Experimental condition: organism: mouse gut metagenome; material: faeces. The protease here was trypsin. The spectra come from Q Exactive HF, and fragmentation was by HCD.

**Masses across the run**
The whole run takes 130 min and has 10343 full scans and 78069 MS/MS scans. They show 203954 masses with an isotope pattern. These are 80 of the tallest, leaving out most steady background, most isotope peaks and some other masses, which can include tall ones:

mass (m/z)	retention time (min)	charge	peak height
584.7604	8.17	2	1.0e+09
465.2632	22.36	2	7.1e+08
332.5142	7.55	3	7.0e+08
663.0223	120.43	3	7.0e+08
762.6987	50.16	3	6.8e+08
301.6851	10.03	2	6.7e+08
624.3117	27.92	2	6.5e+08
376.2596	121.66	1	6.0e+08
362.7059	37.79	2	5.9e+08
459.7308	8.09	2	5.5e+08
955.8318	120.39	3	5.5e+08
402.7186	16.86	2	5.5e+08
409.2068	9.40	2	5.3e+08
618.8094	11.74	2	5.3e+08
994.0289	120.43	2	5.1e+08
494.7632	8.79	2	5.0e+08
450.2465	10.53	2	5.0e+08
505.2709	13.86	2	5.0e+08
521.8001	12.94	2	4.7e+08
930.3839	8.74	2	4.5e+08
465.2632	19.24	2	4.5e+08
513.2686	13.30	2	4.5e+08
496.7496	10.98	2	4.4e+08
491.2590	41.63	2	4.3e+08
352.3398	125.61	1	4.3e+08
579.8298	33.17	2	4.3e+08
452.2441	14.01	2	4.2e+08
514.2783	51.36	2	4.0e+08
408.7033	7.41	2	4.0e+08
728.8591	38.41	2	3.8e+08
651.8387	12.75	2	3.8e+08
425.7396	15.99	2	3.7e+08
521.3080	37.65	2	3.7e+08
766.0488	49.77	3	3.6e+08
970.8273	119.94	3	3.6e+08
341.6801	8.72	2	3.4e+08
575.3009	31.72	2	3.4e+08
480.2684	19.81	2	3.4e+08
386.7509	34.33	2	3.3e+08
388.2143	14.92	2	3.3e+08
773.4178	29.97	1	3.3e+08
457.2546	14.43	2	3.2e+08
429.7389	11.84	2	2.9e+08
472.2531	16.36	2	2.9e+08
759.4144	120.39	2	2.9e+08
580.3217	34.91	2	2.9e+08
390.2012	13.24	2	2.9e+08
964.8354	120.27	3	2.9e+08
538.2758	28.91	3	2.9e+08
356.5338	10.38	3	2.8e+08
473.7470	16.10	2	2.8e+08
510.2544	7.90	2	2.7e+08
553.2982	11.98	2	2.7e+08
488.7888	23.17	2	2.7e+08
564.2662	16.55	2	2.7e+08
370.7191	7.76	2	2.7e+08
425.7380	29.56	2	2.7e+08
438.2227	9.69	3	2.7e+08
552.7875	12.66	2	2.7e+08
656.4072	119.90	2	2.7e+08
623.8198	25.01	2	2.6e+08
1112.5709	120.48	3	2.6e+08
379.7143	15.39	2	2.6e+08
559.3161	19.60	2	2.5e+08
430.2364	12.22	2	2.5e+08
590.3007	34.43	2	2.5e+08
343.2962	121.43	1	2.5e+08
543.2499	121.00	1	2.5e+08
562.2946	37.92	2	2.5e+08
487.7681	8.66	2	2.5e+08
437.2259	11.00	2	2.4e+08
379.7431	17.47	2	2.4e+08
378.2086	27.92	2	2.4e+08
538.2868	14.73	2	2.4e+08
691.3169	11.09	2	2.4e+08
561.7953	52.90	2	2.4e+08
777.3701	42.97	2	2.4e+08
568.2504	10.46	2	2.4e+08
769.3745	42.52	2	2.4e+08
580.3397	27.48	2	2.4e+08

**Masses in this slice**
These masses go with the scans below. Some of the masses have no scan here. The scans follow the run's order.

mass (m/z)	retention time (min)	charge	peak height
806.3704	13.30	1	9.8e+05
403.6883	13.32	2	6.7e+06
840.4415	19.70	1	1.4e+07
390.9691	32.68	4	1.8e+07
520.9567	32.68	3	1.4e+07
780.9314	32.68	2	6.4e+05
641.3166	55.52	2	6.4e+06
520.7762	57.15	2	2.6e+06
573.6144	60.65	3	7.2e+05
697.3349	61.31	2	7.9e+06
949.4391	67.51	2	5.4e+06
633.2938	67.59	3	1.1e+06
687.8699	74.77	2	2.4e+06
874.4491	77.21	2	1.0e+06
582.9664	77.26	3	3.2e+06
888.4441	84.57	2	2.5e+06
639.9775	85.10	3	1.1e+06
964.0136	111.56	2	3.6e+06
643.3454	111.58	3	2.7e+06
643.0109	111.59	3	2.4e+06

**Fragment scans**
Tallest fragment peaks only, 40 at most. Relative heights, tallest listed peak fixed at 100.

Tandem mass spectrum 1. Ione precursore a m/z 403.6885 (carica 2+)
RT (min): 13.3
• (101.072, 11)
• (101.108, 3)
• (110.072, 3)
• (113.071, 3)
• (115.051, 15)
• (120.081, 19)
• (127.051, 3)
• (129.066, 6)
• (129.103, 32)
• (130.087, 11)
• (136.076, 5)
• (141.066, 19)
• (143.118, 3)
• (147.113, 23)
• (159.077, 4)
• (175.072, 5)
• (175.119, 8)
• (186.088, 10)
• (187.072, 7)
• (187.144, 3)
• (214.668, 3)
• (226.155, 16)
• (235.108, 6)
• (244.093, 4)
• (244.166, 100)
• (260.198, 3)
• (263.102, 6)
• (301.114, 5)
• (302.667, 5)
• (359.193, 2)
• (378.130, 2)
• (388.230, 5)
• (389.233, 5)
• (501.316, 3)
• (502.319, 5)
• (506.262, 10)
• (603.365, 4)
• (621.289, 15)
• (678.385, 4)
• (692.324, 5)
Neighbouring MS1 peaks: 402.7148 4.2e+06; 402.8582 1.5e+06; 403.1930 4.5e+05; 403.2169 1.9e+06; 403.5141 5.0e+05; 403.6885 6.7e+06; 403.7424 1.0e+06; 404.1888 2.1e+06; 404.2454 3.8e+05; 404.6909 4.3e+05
Proposed peptide: GGAN[Deamidated]FDPK (0.99)
What each peak is:
y1 147.113
y2 244.166
y3 359.193
y4 506.262
y5 621.289
y6 692.324
b2 115.051
b3 186.088
b4 301.114
y1-H2O 129.103
y1-NH3 130.087
y2-H2O 226.155
internal GA-CO 101.072
internal GA 129.066
internal AN[Deamidated]-CO 159.077
internal AN[Deamidated] 187.072
internal N[Deamidated]F-CO 235.108
internal GAN[Deamidated] 244.093
internal N[Deamidated]F 263.102
internal N[Deamidated]FD 378.130
imm K 101.108
imm F 120.081

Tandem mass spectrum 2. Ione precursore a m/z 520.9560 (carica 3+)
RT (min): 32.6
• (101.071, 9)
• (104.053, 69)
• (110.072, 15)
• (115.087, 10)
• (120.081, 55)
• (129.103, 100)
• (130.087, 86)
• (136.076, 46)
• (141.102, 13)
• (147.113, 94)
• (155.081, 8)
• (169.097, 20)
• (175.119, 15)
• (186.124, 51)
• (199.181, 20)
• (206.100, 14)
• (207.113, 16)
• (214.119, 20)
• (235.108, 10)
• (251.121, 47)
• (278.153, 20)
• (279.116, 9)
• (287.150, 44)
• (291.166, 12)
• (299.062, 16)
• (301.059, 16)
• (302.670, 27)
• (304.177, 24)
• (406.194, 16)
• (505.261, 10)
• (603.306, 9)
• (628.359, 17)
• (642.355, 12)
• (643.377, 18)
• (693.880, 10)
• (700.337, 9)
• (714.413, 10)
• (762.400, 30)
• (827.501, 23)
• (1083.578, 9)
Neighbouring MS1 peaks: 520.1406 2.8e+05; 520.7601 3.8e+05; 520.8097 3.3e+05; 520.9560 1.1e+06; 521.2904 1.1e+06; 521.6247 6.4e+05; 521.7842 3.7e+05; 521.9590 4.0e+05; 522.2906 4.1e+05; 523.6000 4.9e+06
Proposed peptide: FRPAMATVRPGVMK (0.90)
What each peak is:
y1 147.113
y2 278.153
b2 304.177
b5 603.306
b12^2 642.355
y1-H2O 129.103
y1-NH3 130.087
b2-NH3 287.150
imm M 104.053
imm F 120.081

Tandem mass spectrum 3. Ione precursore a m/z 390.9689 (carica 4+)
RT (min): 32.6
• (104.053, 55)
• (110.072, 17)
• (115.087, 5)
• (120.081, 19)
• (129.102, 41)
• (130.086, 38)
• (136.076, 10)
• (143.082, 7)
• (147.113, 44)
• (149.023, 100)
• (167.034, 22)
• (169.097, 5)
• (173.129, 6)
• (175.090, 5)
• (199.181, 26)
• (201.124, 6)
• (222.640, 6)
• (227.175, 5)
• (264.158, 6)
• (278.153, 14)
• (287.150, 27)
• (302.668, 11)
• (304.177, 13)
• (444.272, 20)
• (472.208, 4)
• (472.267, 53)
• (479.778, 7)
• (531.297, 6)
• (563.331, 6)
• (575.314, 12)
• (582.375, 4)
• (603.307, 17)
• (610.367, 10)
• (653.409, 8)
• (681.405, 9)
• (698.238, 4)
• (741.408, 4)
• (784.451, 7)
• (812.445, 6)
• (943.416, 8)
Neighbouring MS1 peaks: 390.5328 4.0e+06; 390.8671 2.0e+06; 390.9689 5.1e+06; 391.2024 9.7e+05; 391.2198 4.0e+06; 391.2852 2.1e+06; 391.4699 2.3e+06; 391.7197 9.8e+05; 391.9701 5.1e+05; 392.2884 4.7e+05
The same neutral mass as scan 2, at another charge and at about the same time. The peaks in common include that scan's b2, b5, y1 and y2.
Proposed peptide: FRPAMATVRPGVMK (0.90)
What each peak is:
y1 147.113
y2 278.153
y5 531.297
y9^2 479.778
b2 304.177
b4 472.267
b5 603.307
y1-H2O 129.102
y1-NH3 130.086
b2-NH3 287.150
a4 444.272
a5 575.314
internal PA 169.097
internal TV-CO 173.129
internal TV 201.124
imm M 104.053
imm F 120.081

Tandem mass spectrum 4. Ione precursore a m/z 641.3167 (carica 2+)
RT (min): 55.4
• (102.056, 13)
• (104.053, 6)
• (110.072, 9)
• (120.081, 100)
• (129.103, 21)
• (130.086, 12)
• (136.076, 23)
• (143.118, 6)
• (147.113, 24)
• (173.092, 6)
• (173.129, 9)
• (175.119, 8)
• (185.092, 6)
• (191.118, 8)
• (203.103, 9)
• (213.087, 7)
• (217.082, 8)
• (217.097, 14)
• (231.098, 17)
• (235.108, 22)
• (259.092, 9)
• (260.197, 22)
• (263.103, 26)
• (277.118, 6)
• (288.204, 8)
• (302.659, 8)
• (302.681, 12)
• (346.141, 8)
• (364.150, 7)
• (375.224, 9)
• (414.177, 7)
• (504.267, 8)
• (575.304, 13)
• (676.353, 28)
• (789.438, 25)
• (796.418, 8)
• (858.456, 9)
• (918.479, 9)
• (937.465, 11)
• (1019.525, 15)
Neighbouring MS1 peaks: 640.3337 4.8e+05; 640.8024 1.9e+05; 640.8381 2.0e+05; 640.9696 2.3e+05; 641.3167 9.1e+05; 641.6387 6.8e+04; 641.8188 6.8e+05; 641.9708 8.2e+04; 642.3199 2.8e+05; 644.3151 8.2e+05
Proposed peptide: not identified

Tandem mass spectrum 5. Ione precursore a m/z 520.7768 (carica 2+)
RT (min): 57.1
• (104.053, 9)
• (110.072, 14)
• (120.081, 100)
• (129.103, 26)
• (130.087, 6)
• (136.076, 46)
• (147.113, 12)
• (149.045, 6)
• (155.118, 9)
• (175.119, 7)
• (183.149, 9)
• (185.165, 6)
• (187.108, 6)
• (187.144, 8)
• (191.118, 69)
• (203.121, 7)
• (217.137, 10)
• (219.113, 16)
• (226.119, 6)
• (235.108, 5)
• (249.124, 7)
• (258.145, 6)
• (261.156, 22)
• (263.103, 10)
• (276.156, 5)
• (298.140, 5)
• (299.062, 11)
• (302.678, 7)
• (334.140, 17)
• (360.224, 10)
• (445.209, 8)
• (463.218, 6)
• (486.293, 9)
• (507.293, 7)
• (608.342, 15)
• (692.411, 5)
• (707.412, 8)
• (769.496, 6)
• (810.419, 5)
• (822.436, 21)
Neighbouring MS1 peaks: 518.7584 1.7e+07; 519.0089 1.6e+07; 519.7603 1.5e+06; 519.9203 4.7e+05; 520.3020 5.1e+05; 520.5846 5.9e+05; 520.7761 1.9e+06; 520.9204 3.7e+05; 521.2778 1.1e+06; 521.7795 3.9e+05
Proposed peptide: AFDVTFVNK (0.99)
What each peak is:
y1 147.113
y2 261.156
y3 360.224
y4 507.293
y5 608.342
y6 707.412
y7 822.436
b2 219.113
b3 334.140
y1-H2O 129.103
y1-NH3 130.087
a2 191.118
internal FD-CO 235.108
internal TF 249.124
internal FD 263.103
internal FDVT 463.218
imm F 120.081

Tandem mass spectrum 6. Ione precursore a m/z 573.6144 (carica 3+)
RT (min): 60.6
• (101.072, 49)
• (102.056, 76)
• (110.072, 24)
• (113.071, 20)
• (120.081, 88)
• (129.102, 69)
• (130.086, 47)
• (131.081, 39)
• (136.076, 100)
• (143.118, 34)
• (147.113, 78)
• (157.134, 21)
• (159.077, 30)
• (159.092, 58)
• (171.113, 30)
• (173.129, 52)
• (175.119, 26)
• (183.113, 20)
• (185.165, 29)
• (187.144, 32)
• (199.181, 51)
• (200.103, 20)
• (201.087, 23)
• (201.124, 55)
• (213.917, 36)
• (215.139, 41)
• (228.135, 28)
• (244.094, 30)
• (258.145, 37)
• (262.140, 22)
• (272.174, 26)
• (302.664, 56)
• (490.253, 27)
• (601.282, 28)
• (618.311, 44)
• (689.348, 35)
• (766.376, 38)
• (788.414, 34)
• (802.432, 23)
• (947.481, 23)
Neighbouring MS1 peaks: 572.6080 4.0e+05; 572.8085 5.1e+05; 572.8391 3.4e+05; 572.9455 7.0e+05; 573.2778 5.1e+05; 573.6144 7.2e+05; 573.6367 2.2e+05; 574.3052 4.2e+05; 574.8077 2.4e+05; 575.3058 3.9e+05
Proposed peptide: GTSAQELNEGLQDLDK at M+1 (0.85); alternatively another sequence or form (0.15)
What each peak is:
y1 147.113
y2 262.140
y4 490.253
y5 618.311
y7 788.414
b2 159.077
y1-H2O 129.102
y1-NH3 130.086
y5-NH3 601.282
a2 131.081
imm Q 101.072
imm E 102.056

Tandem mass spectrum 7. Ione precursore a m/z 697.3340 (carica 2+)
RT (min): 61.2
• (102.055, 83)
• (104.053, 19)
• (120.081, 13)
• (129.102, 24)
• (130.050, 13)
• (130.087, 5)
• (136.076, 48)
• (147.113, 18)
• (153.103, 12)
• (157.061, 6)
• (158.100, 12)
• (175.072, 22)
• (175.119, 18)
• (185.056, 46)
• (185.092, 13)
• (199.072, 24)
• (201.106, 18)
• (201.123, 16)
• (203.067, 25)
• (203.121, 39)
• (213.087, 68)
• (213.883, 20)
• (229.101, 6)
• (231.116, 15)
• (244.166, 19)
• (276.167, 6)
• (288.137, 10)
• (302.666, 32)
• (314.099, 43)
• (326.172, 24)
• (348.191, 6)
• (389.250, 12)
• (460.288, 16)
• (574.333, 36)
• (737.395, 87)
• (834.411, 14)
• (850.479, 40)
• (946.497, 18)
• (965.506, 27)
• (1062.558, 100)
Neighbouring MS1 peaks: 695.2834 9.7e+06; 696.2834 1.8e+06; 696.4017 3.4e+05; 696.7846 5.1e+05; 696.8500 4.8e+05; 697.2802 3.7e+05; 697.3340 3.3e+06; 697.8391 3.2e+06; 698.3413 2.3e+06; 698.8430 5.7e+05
Proposed peptide: DSEPDIYNAITR (0.99)
What each peak is:
y1 175.119
y2 276.167
y3 389.250
y4 460.288
y5 574.333
y6 737.395
y7 850.479
y8 965.506
y9 1062.558
b2 203.067
b2-H2O 185.056
b3-H2O 314.099
a2 175.072
internal PD-CO 185.092
internal PD 213.087
internal PDI 326.172
imm E 102.055
imm Y 136.076

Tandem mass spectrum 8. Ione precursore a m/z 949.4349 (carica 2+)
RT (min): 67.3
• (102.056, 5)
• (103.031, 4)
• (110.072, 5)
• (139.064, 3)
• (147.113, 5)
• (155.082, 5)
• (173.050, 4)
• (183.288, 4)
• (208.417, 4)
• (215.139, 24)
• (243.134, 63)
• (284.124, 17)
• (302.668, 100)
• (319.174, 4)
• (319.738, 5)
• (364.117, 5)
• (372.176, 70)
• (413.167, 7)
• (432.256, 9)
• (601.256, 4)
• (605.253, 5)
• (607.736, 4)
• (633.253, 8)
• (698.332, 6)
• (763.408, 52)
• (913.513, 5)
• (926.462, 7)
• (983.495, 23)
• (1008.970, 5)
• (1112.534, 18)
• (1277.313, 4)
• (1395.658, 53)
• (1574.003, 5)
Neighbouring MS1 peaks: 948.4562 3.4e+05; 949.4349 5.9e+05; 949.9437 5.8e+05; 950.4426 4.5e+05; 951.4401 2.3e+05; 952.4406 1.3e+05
Proposed peptide: LEEMPGEEGYPAYLGSR (0.99)
What each peak is:
y3 319.174
y4 432.256
y7 763.408
y8 926.462
y9 983.495
y10 1112.534
y13 1395.658
y13^2 698.332
b2 243.134
b3 372.176
a2 215.139
internal PG 155.082
internal PGE 284.124
internal PGEE 413.167
internal PGEEGY 633.253
imm E 102.056

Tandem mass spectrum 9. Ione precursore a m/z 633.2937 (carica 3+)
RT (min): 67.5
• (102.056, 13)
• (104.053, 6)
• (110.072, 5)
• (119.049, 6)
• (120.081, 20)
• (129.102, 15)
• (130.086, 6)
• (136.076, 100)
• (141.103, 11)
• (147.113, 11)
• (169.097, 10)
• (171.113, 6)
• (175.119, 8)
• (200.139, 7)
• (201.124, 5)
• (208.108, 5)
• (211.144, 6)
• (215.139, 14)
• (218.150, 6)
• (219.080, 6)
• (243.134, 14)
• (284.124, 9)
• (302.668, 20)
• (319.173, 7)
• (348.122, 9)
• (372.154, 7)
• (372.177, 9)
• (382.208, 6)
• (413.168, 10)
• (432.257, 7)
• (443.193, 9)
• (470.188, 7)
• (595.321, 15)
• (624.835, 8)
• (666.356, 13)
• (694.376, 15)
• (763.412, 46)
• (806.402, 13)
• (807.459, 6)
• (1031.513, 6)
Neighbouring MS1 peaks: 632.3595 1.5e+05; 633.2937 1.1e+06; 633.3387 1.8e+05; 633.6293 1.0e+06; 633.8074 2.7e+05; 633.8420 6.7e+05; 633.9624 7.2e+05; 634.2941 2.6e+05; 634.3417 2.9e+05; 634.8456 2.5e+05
The same neutral mass as scan 8, at another charge and at about the same time. Recurring here: scan 8's b2, b3, y3, y4 and y7.
Proposed peptide: LEEMPGEEGYPAYLGSR (0.99)
What each peak is:
y1 175.119
y3 319.173
y4 432.257
y5 595.321
y6 666.356
y7 763.412
y7^2 382.208
b2 243.134
b3 372.177
a2 215.139
internal PA-CO 141.103
internal PA 169.097
internal LG 171.113
internal PGE 284.124
internal PGEE 413.168
internal PGEEG 470.188
imm E 102.056
imm M 104.053
imm Y 136.076

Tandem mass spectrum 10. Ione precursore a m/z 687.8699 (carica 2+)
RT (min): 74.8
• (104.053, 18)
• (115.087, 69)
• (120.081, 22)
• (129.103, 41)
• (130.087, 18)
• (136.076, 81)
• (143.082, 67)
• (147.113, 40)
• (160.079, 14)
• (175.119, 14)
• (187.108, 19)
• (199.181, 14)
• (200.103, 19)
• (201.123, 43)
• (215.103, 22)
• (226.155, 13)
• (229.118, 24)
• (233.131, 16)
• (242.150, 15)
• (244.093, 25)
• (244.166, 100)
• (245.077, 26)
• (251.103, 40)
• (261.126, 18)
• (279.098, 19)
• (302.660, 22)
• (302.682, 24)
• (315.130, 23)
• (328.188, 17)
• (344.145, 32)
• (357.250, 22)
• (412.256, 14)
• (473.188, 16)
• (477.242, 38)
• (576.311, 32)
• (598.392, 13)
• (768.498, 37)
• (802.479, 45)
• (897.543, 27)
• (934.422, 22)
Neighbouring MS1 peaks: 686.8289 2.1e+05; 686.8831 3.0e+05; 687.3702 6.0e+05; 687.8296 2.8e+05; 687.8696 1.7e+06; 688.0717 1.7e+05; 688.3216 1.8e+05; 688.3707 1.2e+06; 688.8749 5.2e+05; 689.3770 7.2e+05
Proposed peptide: AAGDYEGLQLLPK (0.99)
What each peak is:
y1 147.113
y2 244.166
y3 357.250
y5 598.392
y7 768.498
y8 897.543
b2 143.082
b3 200.103
b4 315.130
y1-H2O 129.103
y1-NH3 130.087
y2-H2O 226.155
a2 115.087
internal LQ 242.150
internal AGD 244.093
internal DY-CO 251.103
internal DY 279.098
internal GLQL 412.256
imm Y 136.076
Likely interfering peptide: DLDEVILVGGSTR [z=2] - y1 175.119, b2 229.118, b3 344.145, b4 473.188, y5 477.242, y6 576.311, y8 802.479

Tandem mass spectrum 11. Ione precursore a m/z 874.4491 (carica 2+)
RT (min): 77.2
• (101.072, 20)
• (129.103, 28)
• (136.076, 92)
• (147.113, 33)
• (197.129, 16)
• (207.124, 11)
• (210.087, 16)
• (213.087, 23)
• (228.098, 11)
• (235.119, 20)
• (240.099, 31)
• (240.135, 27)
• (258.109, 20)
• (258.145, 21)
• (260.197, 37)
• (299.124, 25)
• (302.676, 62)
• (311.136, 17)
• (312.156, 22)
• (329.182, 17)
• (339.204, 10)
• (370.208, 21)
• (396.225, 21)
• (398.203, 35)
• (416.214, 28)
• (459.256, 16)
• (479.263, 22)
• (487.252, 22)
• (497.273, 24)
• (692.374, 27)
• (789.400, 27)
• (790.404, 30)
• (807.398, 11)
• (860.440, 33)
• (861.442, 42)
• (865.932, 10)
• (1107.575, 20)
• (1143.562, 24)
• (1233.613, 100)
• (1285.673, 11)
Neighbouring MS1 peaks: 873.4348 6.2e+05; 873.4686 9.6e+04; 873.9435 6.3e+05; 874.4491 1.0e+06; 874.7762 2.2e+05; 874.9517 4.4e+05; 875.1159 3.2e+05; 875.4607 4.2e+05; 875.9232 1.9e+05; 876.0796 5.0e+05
Proposed peptide: QLQPHPWDALDADLK at M+1 (0.70); alternatively another sequence or form (0.30)
What each peak is:
y1 147.113
y2 260.197
y8 860.440
y10 1143.562
b3 370.208
y1-H2O 129.103
a1 101.072
y8 13C 861.442

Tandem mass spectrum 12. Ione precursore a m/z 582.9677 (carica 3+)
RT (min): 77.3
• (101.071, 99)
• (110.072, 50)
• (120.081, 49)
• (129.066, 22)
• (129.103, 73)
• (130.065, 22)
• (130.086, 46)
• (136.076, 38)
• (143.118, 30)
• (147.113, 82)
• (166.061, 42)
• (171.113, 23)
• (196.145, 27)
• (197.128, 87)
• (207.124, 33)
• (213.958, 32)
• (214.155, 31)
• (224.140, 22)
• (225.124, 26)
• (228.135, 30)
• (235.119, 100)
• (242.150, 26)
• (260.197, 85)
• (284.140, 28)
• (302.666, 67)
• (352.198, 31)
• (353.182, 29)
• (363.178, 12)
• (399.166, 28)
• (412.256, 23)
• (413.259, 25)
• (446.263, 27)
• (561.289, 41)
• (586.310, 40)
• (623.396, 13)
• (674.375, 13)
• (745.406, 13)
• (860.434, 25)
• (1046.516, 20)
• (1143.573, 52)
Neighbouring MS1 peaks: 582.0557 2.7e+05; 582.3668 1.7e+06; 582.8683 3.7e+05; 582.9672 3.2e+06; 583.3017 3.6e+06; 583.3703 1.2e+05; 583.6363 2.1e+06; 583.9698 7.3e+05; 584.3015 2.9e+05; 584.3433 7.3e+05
Proposed peptide: QLQPHPWDALDADLK (0.99)
What each peak is:
y1 147.113
y2 260.197
y4 446.263
y5 561.289
y6 674.375
y7 745.406
y8 860.434
y9 1046.516
y10 1143.573
b2 242.150
b5^2 302.666
y1-H2O 129.103
y1-NH3 130.086
b2-H2O 224.140
b2-NH3 225.124
b3-H2O 352.198
b3-NH3 353.182
b5-H2O 586.310
a1 101.071
a2 214.155
internal PH-CO 207.124
internal PH 235.119
internal PW 284.140
internal QPH 363.178
internal PWD 399.166
imm H 110.072

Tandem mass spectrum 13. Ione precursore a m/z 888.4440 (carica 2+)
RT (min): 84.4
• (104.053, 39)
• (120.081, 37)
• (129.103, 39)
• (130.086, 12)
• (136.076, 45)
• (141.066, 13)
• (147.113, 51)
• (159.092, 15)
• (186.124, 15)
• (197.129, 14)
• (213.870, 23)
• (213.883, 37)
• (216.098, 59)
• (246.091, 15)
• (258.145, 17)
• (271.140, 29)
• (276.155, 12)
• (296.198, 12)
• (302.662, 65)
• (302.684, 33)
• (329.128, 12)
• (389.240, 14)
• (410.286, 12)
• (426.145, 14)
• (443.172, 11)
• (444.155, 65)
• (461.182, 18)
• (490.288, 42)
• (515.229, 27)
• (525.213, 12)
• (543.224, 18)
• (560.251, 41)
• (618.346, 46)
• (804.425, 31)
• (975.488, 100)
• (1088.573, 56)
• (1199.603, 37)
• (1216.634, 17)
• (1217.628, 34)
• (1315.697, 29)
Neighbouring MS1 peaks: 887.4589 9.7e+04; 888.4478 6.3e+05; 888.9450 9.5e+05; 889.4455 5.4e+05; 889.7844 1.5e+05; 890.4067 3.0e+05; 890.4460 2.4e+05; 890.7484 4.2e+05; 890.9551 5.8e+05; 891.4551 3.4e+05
Proposed peptide: AGSMNVQLGNWGATLEK (0.99)
What each peak is:
y1 147.113
y2 276.155
y3 389.240
y4 490.288
y6 618.346
y7 804.425
y9 975.488
y10 1088.573
y11 1216.634
y12 1315.697
b3 216.098
b5 461.182
b6 560.251
y1-H2O 129.103
y1-NH3 130.086
y2-H2O 258.145
y11-NH3 1199.603
b4-H2O 329.128
b5-H2O 443.172
b5-NH3 444.155
b6-NH3 543.224
internal MN 246.091
imm M 104.053
imm W 159.092

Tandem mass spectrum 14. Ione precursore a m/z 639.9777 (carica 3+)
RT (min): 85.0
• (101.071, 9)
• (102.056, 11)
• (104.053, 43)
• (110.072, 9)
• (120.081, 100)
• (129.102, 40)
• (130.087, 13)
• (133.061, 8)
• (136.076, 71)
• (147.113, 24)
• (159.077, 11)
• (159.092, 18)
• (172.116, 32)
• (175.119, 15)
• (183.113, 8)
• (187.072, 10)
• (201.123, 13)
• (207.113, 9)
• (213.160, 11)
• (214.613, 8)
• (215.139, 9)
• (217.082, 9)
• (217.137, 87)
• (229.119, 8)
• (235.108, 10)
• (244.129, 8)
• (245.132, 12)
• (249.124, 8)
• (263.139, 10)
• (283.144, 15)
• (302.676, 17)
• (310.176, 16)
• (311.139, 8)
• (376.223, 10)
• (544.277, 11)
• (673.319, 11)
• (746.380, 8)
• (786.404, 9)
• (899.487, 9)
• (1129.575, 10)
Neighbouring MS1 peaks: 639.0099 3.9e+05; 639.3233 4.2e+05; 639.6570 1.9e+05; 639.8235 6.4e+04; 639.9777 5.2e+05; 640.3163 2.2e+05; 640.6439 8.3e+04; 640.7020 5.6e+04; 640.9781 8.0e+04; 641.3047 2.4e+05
Proposed peptide: MLDADDKTELIESFYK (0.99)
What each peak is:
y1 147.113
y2 310.176
y4 544.277
y5 673.319
y6 786.404
y7 899.487
y9 1129.575
b2 245.132
y1-H2O 129.102
y1-NH3 130.087
a2 217.137
internal DA-CO 159.077
internal DA 187.072
internal LD-CO 201.123
internal SF-CO 207.113
internal ES 217.082
internal LD 229.119
internal SF 235.108
internal DK 244.129
internal FY-CO 283.144
internal FY 311.139
imm E 102.056
imm M 104.053
imm F 120.081
imm Y 136.076

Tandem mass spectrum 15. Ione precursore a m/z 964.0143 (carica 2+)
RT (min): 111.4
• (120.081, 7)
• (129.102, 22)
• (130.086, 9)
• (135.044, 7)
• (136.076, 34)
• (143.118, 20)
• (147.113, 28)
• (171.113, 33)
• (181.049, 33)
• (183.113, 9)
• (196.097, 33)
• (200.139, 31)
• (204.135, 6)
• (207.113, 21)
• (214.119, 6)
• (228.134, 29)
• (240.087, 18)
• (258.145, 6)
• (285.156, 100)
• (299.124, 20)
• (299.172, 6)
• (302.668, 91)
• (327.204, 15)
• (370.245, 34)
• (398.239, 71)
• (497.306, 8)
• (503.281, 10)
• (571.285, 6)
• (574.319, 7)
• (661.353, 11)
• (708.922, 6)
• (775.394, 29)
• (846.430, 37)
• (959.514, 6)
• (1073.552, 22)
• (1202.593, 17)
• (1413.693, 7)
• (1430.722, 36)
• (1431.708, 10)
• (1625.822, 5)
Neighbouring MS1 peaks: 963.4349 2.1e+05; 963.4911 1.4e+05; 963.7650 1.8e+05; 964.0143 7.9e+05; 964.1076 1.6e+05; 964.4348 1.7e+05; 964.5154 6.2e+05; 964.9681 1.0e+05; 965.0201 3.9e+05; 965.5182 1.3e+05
Proposed peptide: AVNLVDLENLANSANLEK (0.99)
What each peak is:
y1 147.113
y4 503.281
y5 574.319
y6 661.353
y7 775.394
y8 846.430
y9 959.514
y10 1073.552
y11 1202.593
y13 1430.722
b2 171.113
b3 285.156
b4 398.239
b5 497.306
y1-H2O 129.102
y1-NH3 130.086
y2-H2O 258.145
y13-NH3 1413.693
y15-NH3 1625.822
a2 143.118
a4 370.245
internal NL-CO 200.139
internal VN 214.119
internal NL 228.134
internal NLA 299.172
internal VNL 327.204

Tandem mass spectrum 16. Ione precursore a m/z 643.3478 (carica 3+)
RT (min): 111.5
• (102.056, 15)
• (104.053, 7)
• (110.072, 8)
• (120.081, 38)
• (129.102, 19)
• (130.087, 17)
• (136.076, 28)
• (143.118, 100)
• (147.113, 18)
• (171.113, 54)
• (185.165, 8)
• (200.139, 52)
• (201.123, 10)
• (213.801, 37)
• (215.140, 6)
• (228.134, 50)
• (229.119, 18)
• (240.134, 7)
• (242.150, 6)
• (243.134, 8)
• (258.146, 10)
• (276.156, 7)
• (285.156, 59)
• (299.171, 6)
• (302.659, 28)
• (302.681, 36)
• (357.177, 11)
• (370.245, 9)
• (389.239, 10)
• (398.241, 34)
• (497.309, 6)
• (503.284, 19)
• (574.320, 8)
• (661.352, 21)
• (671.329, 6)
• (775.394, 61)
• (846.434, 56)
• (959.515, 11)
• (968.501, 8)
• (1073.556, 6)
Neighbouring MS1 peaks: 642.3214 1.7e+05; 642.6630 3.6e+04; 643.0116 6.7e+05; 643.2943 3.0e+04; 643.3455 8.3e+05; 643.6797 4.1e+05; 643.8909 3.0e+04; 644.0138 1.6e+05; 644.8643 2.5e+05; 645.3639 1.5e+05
Proposed peptide: AVNLVDLENLANSANLEK at M+1 (0.99)
What each peak is:
y1 147.113
y2 276.156
y3 389.239
y4 503.284
y5 574.320
y6 661.352
y7 775.394
y8 846.434
y9 959.515
y10 1073.556
b2 171.113
b3 285.156
b4 398.241
b5 497.309
b9 968.501
y1-H2O 129.102
y1-NH3 130.087
y2-H2O 258.146
a2 143.118
a4 370.245
internal NL-CO 200.139
internal DL-CO 201.123
internal LE-CO 215.140
internal NL 228.134
internal DL 229.119
internal LE 243.134
internal NLA 299.171
internal LEN 357.177
imm E 102.056

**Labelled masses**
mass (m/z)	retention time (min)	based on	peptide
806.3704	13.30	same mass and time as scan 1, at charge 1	GGAN[Deamidated]FDPK
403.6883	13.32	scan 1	GGAN[Deamidated]FDPK
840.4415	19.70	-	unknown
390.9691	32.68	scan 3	FRPAMATVRPGVMK
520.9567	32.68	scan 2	FRPAMATVRPGVMK
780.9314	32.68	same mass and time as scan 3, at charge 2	FRPAMATVRPGVMK
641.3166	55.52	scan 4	unknown
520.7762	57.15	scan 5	AFDVTFVNK
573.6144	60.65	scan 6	GTSAQELNEGLQDLDK at M+1
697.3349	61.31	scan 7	DSEPDIYNAITR
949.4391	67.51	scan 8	LEEMPGEEGYPAYLGSR
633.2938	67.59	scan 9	LEEMPGEEGYPAYLGSR
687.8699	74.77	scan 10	AAGDYEGLQLLPK
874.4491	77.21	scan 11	QLQPHPWDALDADLK at M+1 (uncertain)
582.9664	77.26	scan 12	QLQPHPWDALDADLK
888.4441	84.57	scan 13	AGSMNVQLGNWGATLEK
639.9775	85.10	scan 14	MLDADDKTELIESFYK
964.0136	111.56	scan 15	AVNLVDLENLANSANLEK
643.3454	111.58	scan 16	AVNLVDLENLANSANLEK at M+1
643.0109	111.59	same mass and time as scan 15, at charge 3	AVNLVDLENLANSANLEK